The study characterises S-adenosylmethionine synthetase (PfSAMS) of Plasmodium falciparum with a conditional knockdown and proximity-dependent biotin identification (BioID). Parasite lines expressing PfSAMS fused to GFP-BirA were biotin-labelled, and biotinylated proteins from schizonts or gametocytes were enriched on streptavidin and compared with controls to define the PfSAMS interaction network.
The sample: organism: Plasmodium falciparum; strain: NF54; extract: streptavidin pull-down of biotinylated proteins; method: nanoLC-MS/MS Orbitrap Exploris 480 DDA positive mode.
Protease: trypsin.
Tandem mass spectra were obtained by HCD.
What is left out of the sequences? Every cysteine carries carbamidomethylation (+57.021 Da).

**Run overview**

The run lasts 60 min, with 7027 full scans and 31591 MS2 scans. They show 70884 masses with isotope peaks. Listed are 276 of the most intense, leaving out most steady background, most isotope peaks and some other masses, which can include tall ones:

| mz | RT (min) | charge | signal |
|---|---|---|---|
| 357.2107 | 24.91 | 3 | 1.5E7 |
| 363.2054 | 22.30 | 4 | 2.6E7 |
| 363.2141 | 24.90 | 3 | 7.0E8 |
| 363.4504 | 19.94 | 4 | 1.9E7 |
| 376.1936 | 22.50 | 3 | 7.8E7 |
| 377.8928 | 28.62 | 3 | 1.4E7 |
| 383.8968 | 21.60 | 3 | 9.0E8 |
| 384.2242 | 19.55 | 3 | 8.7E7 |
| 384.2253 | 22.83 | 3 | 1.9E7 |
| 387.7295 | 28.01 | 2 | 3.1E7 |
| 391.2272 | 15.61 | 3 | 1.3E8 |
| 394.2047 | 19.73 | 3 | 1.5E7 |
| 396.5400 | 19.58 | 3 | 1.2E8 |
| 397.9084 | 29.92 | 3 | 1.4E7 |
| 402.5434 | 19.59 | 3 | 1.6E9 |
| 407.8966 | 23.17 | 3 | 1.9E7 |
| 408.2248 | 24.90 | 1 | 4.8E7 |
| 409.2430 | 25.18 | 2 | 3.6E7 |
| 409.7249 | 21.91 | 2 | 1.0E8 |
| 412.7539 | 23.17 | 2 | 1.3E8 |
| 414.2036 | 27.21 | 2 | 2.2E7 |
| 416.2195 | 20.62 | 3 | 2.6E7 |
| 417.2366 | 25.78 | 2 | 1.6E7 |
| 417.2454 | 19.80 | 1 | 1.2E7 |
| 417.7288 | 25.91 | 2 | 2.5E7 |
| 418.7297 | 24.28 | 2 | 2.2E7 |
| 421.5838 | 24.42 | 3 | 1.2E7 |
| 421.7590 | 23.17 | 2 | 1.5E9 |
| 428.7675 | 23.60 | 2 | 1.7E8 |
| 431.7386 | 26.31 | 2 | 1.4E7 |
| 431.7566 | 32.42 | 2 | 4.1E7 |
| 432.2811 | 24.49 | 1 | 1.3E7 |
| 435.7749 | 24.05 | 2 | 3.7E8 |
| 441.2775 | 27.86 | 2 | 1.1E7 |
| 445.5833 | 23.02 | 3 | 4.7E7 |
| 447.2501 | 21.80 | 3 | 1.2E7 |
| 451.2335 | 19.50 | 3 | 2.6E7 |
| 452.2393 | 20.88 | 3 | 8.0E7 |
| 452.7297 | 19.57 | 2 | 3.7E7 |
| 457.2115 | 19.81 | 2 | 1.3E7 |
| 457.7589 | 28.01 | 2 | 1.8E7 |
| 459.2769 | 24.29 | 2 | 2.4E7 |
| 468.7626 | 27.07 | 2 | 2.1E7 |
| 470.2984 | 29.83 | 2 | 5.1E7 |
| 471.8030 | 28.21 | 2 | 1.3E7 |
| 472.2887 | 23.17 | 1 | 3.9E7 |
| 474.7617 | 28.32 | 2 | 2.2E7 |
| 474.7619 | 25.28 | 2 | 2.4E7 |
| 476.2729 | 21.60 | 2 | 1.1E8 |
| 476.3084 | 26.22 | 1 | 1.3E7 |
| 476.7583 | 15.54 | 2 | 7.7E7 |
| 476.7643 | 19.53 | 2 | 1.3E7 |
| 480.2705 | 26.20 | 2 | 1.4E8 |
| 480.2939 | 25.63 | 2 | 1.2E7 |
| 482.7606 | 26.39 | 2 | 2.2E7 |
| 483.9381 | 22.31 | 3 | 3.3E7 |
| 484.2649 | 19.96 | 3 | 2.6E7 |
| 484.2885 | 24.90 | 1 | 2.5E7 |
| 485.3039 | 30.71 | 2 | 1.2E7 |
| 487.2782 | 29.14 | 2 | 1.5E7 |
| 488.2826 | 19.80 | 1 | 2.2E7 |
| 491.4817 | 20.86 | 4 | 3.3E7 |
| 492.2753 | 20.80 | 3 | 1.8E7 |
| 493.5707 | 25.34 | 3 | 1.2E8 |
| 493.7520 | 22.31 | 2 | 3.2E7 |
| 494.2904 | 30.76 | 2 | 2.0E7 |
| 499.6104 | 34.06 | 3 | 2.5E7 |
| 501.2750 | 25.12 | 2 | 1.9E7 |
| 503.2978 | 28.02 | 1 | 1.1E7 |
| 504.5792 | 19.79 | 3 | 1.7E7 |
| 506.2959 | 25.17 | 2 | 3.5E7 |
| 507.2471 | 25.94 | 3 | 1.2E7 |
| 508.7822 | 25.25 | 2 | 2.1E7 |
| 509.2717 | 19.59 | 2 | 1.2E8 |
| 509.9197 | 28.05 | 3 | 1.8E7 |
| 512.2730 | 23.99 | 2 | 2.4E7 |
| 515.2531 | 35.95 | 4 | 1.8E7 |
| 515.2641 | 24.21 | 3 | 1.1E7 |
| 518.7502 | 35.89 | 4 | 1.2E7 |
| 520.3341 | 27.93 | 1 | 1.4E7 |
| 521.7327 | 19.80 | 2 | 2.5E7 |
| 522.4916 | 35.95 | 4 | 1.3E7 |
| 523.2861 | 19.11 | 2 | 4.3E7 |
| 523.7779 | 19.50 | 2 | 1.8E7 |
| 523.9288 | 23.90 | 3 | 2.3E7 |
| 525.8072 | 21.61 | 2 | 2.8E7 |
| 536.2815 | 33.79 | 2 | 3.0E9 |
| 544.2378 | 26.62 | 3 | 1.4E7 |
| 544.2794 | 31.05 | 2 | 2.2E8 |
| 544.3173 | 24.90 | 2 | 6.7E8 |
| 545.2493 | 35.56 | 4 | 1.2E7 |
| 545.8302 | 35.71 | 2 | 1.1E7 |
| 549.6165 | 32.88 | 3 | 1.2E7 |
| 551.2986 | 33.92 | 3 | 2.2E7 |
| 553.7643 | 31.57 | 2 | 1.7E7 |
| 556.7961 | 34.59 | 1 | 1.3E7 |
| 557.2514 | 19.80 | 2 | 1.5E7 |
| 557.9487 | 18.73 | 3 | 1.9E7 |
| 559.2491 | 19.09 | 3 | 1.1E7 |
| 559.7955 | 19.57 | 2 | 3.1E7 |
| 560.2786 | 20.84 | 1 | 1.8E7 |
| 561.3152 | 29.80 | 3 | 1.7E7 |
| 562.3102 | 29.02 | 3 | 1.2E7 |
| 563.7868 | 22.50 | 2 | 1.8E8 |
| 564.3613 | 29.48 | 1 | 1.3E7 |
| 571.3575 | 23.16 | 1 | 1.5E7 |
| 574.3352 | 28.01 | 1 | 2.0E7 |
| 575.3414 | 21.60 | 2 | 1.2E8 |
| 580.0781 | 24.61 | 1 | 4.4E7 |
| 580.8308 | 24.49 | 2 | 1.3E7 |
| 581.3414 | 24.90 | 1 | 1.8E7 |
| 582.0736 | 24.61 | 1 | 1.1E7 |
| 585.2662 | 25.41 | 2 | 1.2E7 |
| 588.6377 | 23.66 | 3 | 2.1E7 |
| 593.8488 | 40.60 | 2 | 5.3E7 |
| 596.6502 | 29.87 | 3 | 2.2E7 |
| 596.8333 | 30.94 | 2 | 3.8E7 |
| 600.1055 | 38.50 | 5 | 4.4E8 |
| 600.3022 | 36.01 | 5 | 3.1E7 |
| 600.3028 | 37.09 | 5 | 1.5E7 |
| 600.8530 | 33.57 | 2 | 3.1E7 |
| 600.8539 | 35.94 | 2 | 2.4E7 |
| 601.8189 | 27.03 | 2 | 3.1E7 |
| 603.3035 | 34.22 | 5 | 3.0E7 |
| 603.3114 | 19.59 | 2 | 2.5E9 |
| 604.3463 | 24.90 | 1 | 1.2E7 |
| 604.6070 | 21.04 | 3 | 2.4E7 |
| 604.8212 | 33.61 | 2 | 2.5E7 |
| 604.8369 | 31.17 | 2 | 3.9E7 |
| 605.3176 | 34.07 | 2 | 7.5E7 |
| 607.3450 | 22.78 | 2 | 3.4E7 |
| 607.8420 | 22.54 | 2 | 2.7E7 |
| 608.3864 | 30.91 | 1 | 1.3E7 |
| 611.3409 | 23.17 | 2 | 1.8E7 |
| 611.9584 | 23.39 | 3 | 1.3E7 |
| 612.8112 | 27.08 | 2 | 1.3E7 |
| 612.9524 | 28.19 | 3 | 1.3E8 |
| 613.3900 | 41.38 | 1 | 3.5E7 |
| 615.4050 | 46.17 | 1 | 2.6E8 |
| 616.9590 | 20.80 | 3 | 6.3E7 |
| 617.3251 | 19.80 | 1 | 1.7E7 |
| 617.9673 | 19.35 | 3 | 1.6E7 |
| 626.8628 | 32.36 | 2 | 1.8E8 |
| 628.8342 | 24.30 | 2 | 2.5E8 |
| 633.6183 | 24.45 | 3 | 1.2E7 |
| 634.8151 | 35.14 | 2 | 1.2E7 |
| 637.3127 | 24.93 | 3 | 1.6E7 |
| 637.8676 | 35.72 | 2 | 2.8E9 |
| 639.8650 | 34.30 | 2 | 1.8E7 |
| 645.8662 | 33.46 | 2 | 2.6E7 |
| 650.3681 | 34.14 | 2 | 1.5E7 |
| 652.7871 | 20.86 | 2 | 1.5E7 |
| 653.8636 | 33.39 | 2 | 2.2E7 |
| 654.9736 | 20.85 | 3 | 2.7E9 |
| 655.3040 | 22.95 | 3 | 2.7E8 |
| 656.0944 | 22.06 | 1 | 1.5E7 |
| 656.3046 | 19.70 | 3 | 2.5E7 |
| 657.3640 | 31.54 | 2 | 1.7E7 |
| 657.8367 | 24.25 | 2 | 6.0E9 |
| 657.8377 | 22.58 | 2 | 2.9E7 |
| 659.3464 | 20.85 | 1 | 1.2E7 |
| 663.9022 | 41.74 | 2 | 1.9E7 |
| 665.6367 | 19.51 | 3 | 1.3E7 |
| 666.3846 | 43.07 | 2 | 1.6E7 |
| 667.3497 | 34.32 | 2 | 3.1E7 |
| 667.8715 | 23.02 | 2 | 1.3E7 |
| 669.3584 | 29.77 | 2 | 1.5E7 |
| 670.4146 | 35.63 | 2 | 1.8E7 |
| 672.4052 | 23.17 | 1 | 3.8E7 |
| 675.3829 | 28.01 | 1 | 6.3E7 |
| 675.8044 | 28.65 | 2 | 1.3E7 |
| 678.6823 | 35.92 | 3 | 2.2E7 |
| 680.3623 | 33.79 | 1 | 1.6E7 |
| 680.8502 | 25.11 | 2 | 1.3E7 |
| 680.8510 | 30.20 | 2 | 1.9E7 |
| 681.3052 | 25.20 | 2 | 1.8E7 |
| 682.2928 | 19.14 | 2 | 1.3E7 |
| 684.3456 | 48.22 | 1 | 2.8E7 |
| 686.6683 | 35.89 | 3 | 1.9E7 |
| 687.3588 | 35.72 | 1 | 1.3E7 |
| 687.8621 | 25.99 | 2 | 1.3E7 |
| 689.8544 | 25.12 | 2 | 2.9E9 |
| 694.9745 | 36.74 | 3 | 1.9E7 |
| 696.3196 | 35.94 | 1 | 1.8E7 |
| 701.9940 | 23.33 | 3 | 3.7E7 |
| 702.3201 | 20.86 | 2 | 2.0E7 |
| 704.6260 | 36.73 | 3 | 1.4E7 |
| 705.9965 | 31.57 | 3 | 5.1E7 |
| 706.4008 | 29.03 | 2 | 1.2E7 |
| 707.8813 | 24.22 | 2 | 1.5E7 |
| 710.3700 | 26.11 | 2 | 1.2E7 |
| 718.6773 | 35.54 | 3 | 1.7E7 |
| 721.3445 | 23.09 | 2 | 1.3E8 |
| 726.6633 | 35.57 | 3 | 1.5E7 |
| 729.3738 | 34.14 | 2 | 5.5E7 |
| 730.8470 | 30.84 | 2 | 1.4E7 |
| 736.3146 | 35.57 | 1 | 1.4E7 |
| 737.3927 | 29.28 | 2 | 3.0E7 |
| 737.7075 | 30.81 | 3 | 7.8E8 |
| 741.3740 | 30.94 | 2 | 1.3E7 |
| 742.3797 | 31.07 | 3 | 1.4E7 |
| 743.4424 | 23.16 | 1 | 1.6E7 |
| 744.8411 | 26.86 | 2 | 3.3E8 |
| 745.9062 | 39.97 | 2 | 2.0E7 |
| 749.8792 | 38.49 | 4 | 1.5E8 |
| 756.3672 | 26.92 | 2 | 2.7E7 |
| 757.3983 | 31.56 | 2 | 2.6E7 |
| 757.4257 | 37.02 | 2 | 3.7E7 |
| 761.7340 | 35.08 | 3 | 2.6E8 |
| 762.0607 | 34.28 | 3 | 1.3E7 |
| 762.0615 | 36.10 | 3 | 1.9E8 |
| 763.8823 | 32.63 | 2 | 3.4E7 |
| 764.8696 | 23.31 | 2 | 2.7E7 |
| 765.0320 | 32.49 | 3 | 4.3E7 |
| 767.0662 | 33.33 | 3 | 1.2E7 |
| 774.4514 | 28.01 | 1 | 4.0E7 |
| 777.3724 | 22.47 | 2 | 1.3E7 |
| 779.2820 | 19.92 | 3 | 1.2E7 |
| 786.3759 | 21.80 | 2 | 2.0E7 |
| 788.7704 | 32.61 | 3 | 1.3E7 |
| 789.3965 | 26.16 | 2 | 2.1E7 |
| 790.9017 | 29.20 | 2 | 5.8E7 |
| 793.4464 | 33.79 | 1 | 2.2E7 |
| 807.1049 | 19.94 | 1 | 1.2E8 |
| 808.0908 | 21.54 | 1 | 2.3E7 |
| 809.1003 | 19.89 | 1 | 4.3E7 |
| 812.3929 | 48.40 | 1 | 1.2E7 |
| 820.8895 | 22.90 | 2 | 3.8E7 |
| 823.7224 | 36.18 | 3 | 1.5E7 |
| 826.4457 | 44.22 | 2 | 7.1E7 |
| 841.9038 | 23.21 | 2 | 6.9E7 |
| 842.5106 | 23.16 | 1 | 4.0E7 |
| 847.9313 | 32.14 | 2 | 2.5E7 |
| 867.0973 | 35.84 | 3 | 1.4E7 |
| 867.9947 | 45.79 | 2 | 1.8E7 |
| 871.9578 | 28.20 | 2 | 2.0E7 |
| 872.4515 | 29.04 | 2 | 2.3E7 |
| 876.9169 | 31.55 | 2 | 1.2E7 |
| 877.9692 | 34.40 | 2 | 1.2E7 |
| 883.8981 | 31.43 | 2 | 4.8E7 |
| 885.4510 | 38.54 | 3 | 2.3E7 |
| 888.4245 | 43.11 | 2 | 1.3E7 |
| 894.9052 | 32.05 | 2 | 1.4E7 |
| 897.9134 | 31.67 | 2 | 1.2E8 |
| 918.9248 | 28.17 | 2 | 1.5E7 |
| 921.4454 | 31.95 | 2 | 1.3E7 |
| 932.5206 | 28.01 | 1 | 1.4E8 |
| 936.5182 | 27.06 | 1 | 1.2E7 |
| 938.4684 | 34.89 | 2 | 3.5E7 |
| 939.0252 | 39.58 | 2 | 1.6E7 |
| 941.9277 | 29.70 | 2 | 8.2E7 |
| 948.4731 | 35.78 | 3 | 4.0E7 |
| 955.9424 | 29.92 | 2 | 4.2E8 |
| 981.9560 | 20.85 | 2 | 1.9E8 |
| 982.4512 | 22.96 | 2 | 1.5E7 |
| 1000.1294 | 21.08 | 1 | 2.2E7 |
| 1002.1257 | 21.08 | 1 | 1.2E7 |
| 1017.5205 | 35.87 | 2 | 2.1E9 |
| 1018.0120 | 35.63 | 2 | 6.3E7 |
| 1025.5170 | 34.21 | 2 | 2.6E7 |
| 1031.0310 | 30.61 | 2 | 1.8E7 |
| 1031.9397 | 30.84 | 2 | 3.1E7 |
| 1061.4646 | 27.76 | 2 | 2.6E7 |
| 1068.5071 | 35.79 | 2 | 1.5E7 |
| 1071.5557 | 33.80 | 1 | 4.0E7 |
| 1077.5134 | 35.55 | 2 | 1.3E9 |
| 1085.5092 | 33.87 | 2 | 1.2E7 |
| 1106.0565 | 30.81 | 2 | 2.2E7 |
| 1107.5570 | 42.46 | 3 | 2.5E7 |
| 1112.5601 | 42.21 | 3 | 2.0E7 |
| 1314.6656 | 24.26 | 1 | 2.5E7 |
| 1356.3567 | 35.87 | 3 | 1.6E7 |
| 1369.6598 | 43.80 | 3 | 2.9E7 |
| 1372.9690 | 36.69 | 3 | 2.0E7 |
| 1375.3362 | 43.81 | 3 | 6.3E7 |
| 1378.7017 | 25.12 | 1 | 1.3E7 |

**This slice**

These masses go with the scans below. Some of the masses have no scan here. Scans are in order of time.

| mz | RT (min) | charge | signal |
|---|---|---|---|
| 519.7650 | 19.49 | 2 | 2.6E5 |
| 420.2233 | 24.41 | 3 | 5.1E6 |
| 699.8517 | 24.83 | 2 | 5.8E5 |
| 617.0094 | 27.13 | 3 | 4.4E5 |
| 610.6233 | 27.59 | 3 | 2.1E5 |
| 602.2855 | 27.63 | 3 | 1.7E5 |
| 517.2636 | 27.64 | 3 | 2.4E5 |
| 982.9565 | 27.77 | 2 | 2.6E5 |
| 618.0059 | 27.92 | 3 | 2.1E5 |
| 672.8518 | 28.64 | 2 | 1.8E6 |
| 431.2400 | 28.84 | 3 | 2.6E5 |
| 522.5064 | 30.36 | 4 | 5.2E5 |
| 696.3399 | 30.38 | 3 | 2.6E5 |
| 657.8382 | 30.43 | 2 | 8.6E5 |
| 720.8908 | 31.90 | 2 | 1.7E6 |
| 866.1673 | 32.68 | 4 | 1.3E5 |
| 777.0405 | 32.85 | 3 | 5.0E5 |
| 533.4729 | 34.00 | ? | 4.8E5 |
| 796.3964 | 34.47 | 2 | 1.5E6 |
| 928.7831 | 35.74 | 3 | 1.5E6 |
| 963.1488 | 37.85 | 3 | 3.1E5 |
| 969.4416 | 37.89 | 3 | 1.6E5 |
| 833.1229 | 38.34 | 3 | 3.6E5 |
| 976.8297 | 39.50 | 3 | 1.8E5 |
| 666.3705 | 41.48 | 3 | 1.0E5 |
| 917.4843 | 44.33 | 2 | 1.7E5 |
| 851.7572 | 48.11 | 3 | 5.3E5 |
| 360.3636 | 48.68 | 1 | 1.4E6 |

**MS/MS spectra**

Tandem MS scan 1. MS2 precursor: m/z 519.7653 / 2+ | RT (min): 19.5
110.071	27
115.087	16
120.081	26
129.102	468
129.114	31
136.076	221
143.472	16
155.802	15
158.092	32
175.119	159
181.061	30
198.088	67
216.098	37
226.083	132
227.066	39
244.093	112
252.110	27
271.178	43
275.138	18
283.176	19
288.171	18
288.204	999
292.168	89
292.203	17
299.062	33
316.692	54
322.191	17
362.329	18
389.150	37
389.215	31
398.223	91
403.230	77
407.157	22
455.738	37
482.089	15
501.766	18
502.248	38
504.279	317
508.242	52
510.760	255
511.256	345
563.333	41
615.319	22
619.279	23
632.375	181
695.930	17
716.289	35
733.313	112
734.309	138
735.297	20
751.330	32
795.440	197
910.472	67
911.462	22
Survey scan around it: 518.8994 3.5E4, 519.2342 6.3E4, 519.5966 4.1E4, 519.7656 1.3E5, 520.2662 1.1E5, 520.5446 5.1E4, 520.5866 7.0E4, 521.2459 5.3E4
Annotated peaks: 175.119 = y1 +R | 288.204 = y2 +L | 403.230 = y3 +D | 504.279 = y4 +T | 632.375 = y5 +K | 316.692 = y5++ | 795.440 = y6 +Y | 398.223 = y6++ | 910.472 = y7 +D | 455.738 = y7++ | 244.093 = b2 +QD | 407.157 = b3 +Y | 751.330 = b6 +KTD | 158.092 = y1-NH3 | 271.178 = y2-NH3 | 389.215 = y6-H2O++ | 226.083 = b2-H2O | 227.066 = b2-NH3 | 389.150 = b3-H2O | 619.279 = b5-NH3 | 733.313 = b6-H2O | 216.098 = a2 | 510.760 = precursor-H2O++ | 511.256 = precursor-NH3++ | 292.168 = internal YK | 508.242 = internal DYKT | 129.114 = imm R | 136.076 = imm Y
Assignment: QDYKTDLR (prob. 0.99)

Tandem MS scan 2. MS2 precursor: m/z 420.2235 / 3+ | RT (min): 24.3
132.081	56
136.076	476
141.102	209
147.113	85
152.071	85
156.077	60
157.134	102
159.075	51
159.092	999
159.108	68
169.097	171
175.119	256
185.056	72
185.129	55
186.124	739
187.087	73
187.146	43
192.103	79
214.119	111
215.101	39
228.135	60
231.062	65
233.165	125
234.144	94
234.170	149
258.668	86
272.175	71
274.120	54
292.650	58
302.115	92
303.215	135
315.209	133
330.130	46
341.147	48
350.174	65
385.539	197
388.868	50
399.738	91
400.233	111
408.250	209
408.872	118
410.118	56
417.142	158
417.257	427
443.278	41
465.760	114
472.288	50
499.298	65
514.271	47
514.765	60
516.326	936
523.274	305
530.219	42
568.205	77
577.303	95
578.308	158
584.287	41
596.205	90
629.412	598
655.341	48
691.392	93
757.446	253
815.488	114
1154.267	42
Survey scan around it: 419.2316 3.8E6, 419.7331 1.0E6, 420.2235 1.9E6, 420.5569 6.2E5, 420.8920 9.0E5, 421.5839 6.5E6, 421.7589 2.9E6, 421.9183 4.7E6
Annotated peaks: 175.119 = y1 +R | 303.215 = y2 +K | 417.257 = y3 +N | 516.326 = y4 +V | 258.668 = y4++ | 629.412 = y5 +I | 315.209 = y5++ | 815.488 = y6 +W | 408.250 = y6++ | 465.760 = y7++ +D | 523.274 = y8++ +D | 214.119 = b2 +NV | 400.233 = y3-NH3 | 499.298 = y4-NH3 | 399.738 = y6-NH3++ | 514.271 = y8-H2O++ | 514.765 = y8-NH3++ | 186.124 = a2 | 215.101 = internal VD | 231.062 = internal DD | 274.120 = internal DW-CO | 302.115 = internal DW | 330.130 = internal VDD | 417.142 = internal DDW | 159.092 = imm W
Assignment: NVDDWIVNKR (prob. 0.99)

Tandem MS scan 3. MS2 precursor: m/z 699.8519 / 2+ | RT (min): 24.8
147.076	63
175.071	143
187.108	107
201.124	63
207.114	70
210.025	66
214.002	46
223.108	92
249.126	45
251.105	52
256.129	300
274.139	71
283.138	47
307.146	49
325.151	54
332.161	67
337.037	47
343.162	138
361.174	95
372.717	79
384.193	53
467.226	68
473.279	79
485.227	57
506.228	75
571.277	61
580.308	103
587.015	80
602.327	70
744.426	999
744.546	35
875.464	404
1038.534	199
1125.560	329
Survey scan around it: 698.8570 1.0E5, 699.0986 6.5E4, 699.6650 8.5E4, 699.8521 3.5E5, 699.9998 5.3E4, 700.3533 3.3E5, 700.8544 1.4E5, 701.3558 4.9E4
Annotated peaks: 744.426 = y7 | 372.717 = y7++ | 875.464 = y8 +M | 1038.534 = y9 +Y | 1125.560 = y10 +S | 175.071 = b2 +SS | 274.139 = b3 +V | 361.174 = b4 +S | 256.129 = b3-H2O | 343.162 = b4-H2O | 506.228 = b5-H2O | 147.076 = a2 | 187.108 = internal SV | 223.108 = internal SY-CO | 251.105 = internal SY
Assignment: SSVSYMPANTTLK (prob. 0.90)

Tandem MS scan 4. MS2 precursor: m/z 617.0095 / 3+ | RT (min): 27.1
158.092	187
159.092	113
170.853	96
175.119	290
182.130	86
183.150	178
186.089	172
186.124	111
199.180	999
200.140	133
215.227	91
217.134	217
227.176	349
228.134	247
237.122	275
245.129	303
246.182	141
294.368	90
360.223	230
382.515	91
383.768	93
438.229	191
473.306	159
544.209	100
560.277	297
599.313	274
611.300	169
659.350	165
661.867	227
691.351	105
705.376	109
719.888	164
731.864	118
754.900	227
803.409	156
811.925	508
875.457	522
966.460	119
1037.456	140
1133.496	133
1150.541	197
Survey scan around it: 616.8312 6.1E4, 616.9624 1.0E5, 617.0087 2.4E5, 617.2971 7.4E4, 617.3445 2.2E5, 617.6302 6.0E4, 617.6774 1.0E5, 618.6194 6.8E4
Annotated peaks: 246.182 = y2 +VK | 360.223 = y3 +N | 473.306 = y4 +I | 661.867 = y11++ | 754.900 = y13++ +AD | 811.925 = y14++ +N | 227.176 = b2 +II | 803.409 = y14-NH3++ | 611.300 = b6-NH3 | 199.180 = a2
Assignment: IINADTDQTKYIINVK (prob. 0.90)

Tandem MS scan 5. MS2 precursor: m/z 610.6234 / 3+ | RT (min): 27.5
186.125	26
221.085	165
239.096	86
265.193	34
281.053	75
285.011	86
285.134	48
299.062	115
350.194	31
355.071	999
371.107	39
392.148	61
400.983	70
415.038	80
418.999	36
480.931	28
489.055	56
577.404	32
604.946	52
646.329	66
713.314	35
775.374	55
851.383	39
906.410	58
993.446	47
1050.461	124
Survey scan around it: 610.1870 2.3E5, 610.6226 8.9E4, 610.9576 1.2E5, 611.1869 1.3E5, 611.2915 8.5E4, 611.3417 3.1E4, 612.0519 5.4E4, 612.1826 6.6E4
Annotated peaks: 646.329 = y5 | 775.374 = y6 +E | 906.410 = y7 +M | 993.446 = y8 +S | 1050.461 = y9 +G | 713.314 = y12++ +DFL | 851.383 = y14++ +FE | 604.946 = precursor-NH3+++
Assignment: KFEDFLGSMENNRDK (prob. 0.99)

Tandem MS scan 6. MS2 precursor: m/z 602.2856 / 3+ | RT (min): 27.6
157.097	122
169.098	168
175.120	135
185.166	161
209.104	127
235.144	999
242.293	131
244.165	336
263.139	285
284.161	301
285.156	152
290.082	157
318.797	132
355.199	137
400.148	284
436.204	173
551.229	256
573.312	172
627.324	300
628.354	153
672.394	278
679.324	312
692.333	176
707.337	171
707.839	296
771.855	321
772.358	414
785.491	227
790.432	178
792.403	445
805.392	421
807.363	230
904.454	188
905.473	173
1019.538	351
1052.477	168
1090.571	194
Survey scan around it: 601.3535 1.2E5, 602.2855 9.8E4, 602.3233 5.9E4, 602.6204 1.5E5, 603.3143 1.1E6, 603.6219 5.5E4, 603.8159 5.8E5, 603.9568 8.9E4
Annotated peaks: 175.120 = y1 +R | 436.204 = y3 +TC | 551.229 = y4 +D | 679.324 = y5 +K | 792.403 = y6 +L | 905.473 = y7 +I | 1019.538 = y8 +N | 1090.571 = y9 +A | 627.324 = y10++ +Y | 707.337 = y11++ +C | 771.855 = y12++ +E | 263.139 = b2 +YV | 807.363 = b13-NH3++ | 235.144 = a2 | 290.082 = internal EC | 772.358 = y12++ M+1
Assignment: YVECYANILKDTCR (prob. 0.99)

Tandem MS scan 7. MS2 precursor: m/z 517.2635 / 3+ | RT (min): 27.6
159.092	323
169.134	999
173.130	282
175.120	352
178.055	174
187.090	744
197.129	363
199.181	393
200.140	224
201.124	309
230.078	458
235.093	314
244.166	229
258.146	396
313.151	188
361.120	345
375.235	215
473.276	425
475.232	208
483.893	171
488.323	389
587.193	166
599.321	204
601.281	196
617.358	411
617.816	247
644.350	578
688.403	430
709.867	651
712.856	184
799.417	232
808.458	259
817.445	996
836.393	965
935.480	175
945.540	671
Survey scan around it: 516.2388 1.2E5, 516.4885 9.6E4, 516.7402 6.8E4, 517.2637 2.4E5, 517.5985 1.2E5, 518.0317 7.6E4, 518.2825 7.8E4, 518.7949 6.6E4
Annotated peaks: 175.120 = y1 +R | 375.235 = y3 +SL | 488.323 = y4 +I | 617.358 = y5 +E | 688.403 = y6 +A | 817.445 = y7 +E | 945.540 = y8 +K | 473.276 = y8++ | 644.350 = y11++ +DNI | 709.867 = y12++ +M | 235.093 = a2 | 173.130 = internal IS-CO | 201.124 = internal IS | 230.078 = internal DN | 258.146 = internal KE | 361.120 = internal MDN
Assignment: MMDNIKEAEISLR (prob. 0.99)

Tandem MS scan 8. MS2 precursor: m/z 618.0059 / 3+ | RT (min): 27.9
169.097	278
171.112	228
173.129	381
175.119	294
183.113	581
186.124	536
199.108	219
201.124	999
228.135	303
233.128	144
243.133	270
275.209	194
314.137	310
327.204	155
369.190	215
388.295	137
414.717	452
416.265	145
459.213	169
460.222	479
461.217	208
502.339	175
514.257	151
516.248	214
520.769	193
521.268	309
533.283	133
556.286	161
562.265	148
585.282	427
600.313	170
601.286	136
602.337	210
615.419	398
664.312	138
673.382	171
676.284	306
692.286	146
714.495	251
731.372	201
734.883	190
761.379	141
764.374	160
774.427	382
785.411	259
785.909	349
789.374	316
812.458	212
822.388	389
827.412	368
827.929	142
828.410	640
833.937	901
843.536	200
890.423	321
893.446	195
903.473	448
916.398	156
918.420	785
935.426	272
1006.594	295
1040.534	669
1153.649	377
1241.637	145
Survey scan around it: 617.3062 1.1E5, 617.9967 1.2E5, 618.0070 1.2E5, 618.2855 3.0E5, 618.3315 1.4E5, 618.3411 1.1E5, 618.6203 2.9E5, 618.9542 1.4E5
Annotated peaks: 275.209 = y2 +KK | 388.295 = y3 +L | 502.339 = y4 +N | 615.419 = y5 +L | 714.495 = y6 +V | 843.536 = y7 +E | 1006.594 = y8 +Y | 1153.649 = y9 +F | 812.458 = y13++ | 828.410 = b7-H2O | 201.124 = a2 | 327.204 = internal VLN
Assignment: EVNNNKFYEVLNLKK (prob. 0.99)

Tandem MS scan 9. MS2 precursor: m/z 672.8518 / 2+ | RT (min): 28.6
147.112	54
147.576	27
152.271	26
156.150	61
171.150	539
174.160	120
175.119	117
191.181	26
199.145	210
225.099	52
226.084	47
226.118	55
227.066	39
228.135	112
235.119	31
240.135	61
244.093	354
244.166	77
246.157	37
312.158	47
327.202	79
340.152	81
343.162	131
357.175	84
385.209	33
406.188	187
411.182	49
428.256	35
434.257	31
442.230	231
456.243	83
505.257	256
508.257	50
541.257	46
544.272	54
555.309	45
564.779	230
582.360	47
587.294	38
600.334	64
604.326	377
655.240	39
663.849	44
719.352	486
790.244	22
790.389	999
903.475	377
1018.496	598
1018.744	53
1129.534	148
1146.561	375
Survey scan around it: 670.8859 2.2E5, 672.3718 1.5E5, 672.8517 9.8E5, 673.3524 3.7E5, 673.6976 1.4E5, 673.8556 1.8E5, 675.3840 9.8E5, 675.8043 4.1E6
Annotated peaks: 175.119 = y1 +R | 246.157 = y2 +A | 406.188 = y3 +C | 505.257 = y4 +V | 604.326 = y5 +V | 719.352 = y6 +D | 790.389 = y7 +A | 903.475 = y8 +I | 1018.496 = y9 +D | 1146.561 = y10 +Q | 199.145 = b2 +VV | 327.202 = b3 +Q | 442.230 = b4 +D | 587.294 = y5-NH3 | 1129.534 = y10-NH3 | 564.779 = y10-H2O++ | 171.150 = a2 | 663.849 = precursor-H2O++ | 228.135 = internal VQ | 244.093 = internal QD | 343.162 = internal VQD | 357.175 = internal QDI | 385.209 = internal ADVV | 456.243 = internal VQDI
Assignment: VVQDIADVVCAR (prob. 0.99)

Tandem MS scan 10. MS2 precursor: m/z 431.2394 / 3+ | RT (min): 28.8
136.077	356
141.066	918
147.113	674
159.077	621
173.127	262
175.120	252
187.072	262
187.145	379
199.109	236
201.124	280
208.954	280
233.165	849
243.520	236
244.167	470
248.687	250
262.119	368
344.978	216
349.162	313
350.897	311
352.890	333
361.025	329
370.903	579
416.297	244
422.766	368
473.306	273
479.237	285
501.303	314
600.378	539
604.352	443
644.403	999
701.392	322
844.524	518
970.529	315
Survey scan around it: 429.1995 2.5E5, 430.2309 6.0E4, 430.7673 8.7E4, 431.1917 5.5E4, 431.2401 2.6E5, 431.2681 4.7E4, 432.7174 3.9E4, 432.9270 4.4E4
Annotated peaks: 175.120 = y1 +R | 416.297 = y3 +LK | 644.403 = y5 +DI | 844.524 = y7 +SI | 422.766 = y7++ | 187.072 = b2 +GE | 159.077 = a2
Assignment: GEFNSIDILKR (prob. 0.98)

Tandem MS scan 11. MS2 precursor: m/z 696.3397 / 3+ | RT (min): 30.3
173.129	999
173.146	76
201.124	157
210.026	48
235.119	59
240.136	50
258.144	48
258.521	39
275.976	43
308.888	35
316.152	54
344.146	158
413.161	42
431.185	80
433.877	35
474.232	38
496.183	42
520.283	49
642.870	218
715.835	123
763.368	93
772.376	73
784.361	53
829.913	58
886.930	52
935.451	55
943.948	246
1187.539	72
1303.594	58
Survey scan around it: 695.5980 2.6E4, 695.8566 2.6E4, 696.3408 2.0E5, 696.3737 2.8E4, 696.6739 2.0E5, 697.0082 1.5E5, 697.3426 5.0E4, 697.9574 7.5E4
Annotated peaks: 520.283 = y4 | 763.368 = y6 +NE | 1187.539 = y10 | 715.835 = y12++ +KD | 772.376 = y13++ +I | 943.948 = y16++ +DDI | 201.124 = b2 +SI | 316.152 = b3 +D | 784.361 = b14++ | 258.144 = y2-H2O | 173.129 = a2 | 344.146 = internal IDD
Assignment: SIDDIIKDTEGHNEMLEK (prob. 0.90)

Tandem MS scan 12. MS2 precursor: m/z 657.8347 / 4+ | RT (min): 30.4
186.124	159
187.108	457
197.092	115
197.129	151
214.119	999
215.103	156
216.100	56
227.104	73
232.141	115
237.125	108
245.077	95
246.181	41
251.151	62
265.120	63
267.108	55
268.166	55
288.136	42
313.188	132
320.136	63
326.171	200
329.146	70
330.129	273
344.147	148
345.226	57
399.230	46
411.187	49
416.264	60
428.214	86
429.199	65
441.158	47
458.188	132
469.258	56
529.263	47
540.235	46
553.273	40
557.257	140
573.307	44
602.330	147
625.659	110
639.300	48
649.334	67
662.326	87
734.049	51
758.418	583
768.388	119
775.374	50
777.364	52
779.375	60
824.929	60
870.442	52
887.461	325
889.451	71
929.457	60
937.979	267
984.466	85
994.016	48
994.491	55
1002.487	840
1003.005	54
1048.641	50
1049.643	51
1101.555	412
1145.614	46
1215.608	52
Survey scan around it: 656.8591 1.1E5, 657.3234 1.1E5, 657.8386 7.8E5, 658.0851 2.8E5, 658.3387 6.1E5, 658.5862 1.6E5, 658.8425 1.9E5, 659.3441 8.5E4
Annotated peaks: 246.181 = y2 +VK | 1145.614 = y10 | 573.307 = y10++ | 768.388 = y13++ +NFE | 824.929 = y14++ +I | 889.451 = y15++ +E | 937.979 = y16++ +P | 625.659 = y16+++ | 734.049 = y19+++ +PVE | 215.103 = b2 +DV | 330.129 = b3 +D | 429.199 = b4 +V | 929.457 = y16-NH3++ | 197.092 = b2-H2O | 411.187 = b4-H2O | 187.108 = a2 | 326.171 = internal PVE
Assignment: DVDVPVEPEINFEAADKEEQKVK (prob. 0.90)
Probable second peptide in the scan: VNVDEVGGEALGR (2+, m/z 657.84): 214.119 = b2 | 232.141 = y2 | 313.188 = b3 | 345.226 = y3 | 416.264 = y4 | 428.214 = b4 | 557.257 = b5 | 602.330 = y6 | 758.418 = y8 | 887.461 = y9 | 1002.487 = y10 | 1101.555 = y11

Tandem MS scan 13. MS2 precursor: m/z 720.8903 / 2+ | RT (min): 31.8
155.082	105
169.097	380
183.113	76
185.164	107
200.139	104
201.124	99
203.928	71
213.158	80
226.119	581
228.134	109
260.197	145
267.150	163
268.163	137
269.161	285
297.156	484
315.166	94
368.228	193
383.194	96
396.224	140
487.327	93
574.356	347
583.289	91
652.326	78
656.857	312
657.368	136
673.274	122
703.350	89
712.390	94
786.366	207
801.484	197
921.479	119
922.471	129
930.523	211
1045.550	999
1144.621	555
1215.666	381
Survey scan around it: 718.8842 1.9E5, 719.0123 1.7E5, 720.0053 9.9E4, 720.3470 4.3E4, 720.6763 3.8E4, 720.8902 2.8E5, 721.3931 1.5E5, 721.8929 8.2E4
Annotated peaks: 260.197 = y2 +LK | 487.327 = y4 +NI | 574.356 = y5 +S | 801.484 = y7 +NI | 930.523 = y8 +E | 1045.550 = y9 +D | 1144.621 = y10 +V | 1215.666 = y11 +A | 656.857 = y12++ +P | 226.119 = b3 +AGP | 297.156 = b4 +A | 396.224 = b5 +V | 269.161 = a4 | 368.228 = a5 | 155.082 = internal GP | 169.097 = internal PA | 183.113 = internal IS-H2O | 200.139 = internal NI-CO | 201.124 = internal IS | 228.134 = internal NI | 268.163 = internal PAV | 315.166 = internal NIS | 383.194 = internal PAVD
Assignment: AGPAVDENISNILK (prob. 0.99)

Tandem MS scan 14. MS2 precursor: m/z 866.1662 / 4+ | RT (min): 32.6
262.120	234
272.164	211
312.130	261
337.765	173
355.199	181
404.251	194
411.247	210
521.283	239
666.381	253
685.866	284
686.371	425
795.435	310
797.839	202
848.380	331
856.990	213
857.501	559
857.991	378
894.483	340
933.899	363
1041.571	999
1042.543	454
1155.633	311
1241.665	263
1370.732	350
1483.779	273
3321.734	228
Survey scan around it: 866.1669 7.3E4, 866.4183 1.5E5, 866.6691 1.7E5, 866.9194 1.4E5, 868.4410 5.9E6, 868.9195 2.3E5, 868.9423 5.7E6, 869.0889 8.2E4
Annotated peaks: 404.251 = y3 +KEK | 666.381 = y5 +YV | 795.435 = y6 +E | 894.483 = y7 +V | 1041.571 = y8 +F | 521.283 = y8++ | 1241.665 = y10 +SI | 1483.779 = y12 +NQ | 272.164 = b3 +TGI | 355.199 = b4-H2O
Assignment: TGITEDNYNDRLNDEDINQSIFVEYVKEK (prob. 0.90)

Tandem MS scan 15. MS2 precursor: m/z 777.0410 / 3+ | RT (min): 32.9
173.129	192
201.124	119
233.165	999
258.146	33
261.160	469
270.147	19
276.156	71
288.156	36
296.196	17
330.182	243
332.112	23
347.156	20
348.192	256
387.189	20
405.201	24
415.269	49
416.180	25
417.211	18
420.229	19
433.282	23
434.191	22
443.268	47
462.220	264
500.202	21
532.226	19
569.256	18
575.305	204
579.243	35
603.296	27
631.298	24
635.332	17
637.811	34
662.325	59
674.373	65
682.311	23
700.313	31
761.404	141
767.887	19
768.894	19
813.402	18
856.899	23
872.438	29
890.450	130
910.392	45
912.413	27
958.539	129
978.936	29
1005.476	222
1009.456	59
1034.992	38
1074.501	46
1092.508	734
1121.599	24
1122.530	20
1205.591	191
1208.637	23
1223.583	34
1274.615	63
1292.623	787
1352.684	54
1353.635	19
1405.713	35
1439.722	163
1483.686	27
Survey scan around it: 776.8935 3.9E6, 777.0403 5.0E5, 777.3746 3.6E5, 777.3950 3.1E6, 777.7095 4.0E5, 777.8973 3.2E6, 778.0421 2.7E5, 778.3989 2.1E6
Annotated peaks: 635.332 = y5 | 910.392 = y7 +CD | 1009.456 = y8 +V | 1122.530 = y9 +I | 1223.583 = y10 +T | 1483.686 = y12 +ME | 856.899 = y14++ +TQ | 1034.992 = y17++ +LDQ | 261.160 = b2 +FI | 1205.591 = y10-H2O | 603.296 = y10-H2O++ | 912.413 = y15-NH3++ | 233.165 = a2
Assignment: FILDQTQMETIVCDKTCAR (prob. 0.90)

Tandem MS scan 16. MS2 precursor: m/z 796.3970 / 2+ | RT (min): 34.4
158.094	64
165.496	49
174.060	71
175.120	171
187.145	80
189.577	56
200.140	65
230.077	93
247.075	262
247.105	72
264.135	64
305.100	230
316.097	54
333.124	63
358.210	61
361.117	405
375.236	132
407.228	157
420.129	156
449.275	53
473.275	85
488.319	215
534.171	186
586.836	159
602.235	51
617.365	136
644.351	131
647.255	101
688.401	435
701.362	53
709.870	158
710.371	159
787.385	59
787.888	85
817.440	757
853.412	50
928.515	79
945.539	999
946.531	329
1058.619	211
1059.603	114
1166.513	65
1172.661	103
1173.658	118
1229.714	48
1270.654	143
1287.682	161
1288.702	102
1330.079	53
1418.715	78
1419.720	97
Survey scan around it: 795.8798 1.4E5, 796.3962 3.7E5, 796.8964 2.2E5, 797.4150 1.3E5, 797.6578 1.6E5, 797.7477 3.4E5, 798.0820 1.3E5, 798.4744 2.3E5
Against scan 7, the neutral mass is about 42.01 Da heavier. The peaks in common include scan 7's y4, y5, y6, y7, y8, y8++, y11++ and y12++.
Annotated peaks: 175.120 = y1 +R | 375.236 = y3 +SL | 488.319 = y4 +I | 617.365 = y5 +E | 688.401 = y6 +A | 817.440 = y7 +E | 945.539 = y8 +K | 473.275 = y8++ | 1058.619 = y9 +I | 1172.661 = y10 +N | 586.836 = y10++ | 1287.682 = y11 +D | 644.351 = y11++ | 709.870 = y12++ +M | 174.060 = b1 +[+42.0106]-M | 305.100 = b2 +M | 420.129 = b3 +D | 534.171 = b4 +N | 647.255 = b5 +I | 158.094 = y1-NH3 | 358.210 = y3-NH3 | 928.515 = y8-NH3 | 1270.654 = y11-NH3 | 701.362 = y12-NH3++ | 787.385 = precursor-H2O++ | 787.888 = precursor-NH3++ | 230.077 = internal DN | 247.075 = internal MD | 361.117 = internal MDN | 710.371 = y12++ M+1 | 1173.658 = y10 M+1
Assignment: [+42.0106]-MMDNIKEAEISLR (prob. 0.99)

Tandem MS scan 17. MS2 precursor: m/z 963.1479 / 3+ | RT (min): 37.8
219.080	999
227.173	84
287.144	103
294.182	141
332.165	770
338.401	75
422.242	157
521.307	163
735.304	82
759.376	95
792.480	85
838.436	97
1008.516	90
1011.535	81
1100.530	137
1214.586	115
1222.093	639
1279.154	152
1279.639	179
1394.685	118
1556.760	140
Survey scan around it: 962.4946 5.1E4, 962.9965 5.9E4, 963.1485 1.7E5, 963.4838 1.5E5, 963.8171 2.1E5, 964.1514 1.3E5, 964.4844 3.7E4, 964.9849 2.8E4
Annotated peaks: 294.182 = y2 +FK | 422.242 = y3 +Q | 521.307 = y4 +V | 1279.639 = y11 | 1556.760 = y13 +YN | 1222.093 = y21++ | 219.080 = b2 +SM | 332.165 = b3 +I
Assignment: SMIIPFNATVEQYNKDDESAIVQFK (prob. 0.90)

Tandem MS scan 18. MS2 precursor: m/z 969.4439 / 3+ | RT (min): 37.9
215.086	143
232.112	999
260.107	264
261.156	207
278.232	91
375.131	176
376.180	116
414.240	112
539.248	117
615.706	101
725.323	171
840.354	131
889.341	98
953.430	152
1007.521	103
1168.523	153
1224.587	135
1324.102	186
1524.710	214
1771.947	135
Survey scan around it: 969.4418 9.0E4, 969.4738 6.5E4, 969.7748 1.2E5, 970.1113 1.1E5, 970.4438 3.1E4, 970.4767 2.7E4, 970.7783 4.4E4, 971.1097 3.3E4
Annotated peaks: 261.156 = y2 +NK | 376.180 = y3 +D | 539.248 = y4 +Y | 725.323 = y5 +W | 840.354 = y6 +D | 953.430 = y7 +I | 1224.587 = y10 +ATV | 1007.521 = y17++ | 1324.102 = y22++ | 260.107 = b2 +CV | 375.131 = b3 +D | 232.112 = a2
Assignment: CVDCDNEPVLLHTEATVIDWYDNK (prob. 0.90)

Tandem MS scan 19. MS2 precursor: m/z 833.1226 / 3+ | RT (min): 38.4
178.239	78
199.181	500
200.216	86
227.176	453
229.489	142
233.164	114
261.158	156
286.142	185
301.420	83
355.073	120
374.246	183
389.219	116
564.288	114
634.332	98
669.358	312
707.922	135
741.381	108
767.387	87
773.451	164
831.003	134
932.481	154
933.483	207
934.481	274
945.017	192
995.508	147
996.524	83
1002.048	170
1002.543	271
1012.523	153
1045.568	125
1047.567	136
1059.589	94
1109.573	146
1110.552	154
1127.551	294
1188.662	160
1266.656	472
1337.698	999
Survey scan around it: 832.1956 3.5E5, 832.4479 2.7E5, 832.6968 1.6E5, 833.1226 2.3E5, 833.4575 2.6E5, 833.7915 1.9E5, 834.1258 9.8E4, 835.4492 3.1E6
Annotated peaks: 741.381 = y6 | 1012.523 = y9 +GTI | 1127.551 = y10 +D | 564.288 = y10++ | 1337.698 = y12 +PI | 669.358 = y12++ | 227.176 = b2 +II | 374.246 = b3 +F | 1047.567 = b9 | 995.508 = y9-NH3 | 1110.552 = y10-NH3 | 933.483 = y17-NH3++ | 199.181 = a2 | 286.142 = internal IDG | 389.219 = internal FLQ
Assignment: IIFLQTTTEIPIDGTIYDTSKK (prob. 0.90)

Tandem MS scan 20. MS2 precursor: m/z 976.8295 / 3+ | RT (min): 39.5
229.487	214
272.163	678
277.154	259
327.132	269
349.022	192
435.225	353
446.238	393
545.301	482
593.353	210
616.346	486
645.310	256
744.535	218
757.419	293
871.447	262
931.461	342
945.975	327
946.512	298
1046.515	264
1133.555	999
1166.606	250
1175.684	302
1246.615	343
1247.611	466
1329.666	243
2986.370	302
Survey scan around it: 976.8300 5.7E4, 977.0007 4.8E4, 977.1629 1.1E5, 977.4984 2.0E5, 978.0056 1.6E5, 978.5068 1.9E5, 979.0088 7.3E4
Annotated peaks: 446.238 = y4 | 545.301 = y5 +V | 616.346 = y6 +A | 1046.515 = y10 | 1133.555 = y11 +S | 1246.615 = y12 +L | 945.975 = y18++ | 1247.611 = y23++ | 272.163 = b3 +SAL | 435.225 = b4 +Y | 277.154 = internal LY
Assignment: SALYYVDLIGGKCELLSDDSLAVSSPR (prob. 0.90)

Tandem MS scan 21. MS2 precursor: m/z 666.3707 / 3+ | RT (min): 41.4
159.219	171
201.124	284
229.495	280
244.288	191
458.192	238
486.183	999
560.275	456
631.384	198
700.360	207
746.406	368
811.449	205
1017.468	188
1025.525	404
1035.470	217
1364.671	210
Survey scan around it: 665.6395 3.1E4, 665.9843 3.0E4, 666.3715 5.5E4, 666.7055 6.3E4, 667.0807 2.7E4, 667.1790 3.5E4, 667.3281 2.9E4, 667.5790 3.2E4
Annotated peaks: 631.384 = y6 | 746.406 = y7 +D | 700.360 = b7 | 1025.525 = b10 +PLD
Assignment: SKGNVVDPLDIIDGISLNK (prob. 0.60)

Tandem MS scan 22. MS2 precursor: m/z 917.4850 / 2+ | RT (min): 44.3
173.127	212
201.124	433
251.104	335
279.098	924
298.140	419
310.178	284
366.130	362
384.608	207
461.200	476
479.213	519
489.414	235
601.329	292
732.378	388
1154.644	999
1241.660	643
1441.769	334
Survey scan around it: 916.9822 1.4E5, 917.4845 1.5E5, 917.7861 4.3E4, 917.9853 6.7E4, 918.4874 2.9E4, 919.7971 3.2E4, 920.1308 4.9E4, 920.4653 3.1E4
Annotated peaks: 310.178 = y2 +YK | 1154.644 = y9 | 1241.660 = y10 +S | 1441.769 = y12 +SL | 279.098 = b2 +YD | 479.213 = b4 +IS | 461.200 = b4-H2O | 251.104 = a2 | 173.127 = internal IS-CO | 201.124 = internal IS | 732.378 = internal PYINLM
Assignment: YDISLSPYINLMIYK picked at isotope +1 (prob. 0.90)

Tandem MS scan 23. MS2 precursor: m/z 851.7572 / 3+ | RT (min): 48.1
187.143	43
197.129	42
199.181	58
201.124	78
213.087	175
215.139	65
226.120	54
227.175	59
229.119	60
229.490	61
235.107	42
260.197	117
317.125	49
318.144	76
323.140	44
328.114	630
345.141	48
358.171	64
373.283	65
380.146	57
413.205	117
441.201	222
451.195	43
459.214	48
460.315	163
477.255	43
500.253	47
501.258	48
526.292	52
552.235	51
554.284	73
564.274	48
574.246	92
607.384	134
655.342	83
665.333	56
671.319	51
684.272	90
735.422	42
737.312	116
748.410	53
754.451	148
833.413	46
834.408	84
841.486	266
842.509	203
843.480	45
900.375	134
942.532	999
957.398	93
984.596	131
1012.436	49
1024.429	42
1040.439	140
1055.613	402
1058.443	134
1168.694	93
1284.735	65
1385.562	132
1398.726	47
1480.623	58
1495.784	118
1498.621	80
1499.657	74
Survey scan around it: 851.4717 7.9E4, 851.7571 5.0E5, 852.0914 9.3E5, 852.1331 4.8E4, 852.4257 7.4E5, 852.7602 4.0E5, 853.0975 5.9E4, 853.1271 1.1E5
Annotated peaks: 260.197 = y2 +IK | 373.283 = y3 +I | 187.143 = y3++ | 460.315 = y4 +S | 607.384 = y5 +F | 754.451 = y6 +F | 841.486 = y7 +S | 942.532 = y8 +T | 1055.613 = y9 +I | 1168.694 = y10 +L | 1398.726 = y12 +DD | 1495.784 = y13 +P | 748.410 = y13++ | 358.171 = b3 +DNK | 574.246 = b5 +SE | 737.312 = b6 +Y | 900.375 = b7 +Y | 957.398 = b8 +G | 1058.443 = b9 +T | 1385.562 = b12 +PDD | 1498.621 = b13 +L | 1040.439 = b9-H2O | 684.272 = b12-H2O++ | 1480.623 = b13-H2O | 197.129 = internal IT-H2O | 199.181 = internal LI-CO | 201.124 = internal SI | 213.087 = internal PD | 215.139 = internal IT | 227.175 = internal LI | 229.119 = internal DL | 235.107 = internal SF | 328.114 = internal PDD | 380.146 = internal SEY | 441.201 = internal PDDL | 554.284 = internal PDDLI
Assignment: DNKSEYYGTPDDLITSFFSIIK (prob. 0.99)

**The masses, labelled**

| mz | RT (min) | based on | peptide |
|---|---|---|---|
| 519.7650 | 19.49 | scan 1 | QDYKTDLR |
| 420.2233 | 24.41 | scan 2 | NVDDWIVNKR |
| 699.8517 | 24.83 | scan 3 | SSVSYMPANTTLK |
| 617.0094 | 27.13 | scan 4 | IINADTDQTKYIINVK |
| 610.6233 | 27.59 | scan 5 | KFEDFLGSMENNRDK |
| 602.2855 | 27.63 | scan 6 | YVECYANILKDTCR |
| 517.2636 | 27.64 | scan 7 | MMDNIKEAEISLR |
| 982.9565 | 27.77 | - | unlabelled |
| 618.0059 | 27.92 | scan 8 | EVNNNKFYEVLNLKK |
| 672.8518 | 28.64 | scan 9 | VVQDIADVVCAR |
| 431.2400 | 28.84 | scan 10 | GEFNSIDILKR |
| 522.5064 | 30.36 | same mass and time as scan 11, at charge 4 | SIDDIIKDTEGHNEMLEK |
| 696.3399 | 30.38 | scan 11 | SIDDIIKDTEGHNEMLEK |
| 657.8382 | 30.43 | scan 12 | DVDVPVEPEINFEAADKEEQKVK |
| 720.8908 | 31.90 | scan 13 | AGPAVDENISNILK |
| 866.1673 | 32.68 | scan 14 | TGITEDNYNDRLNDEDINQSIFVEYVKEK |
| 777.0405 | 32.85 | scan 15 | FILDQTQMETIVCDKTCAR |
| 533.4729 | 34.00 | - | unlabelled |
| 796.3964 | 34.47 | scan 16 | [+42.0106]-MMDNIKEAEISLR |
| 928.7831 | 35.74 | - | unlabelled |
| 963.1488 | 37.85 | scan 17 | SMIIPFNATVEQYNKDDESAIVQFK |
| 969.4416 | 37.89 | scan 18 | CVDCDNEPVLLHTEATVIDWYDNK |
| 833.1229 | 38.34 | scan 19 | IIFLQTTTEIPIDGTIYDTSKK |
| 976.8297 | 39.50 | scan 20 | SALYYVDLIGGKCELLSDDSLAVSSPR |
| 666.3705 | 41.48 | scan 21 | SKGNVVDPLDIIDGISLNK (uncertain) |
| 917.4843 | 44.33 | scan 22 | YDISLSPYINLMIYK picked at isotope +1 |
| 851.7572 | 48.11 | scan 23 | DNKSEYYGTPDDLITSFFSIIK |
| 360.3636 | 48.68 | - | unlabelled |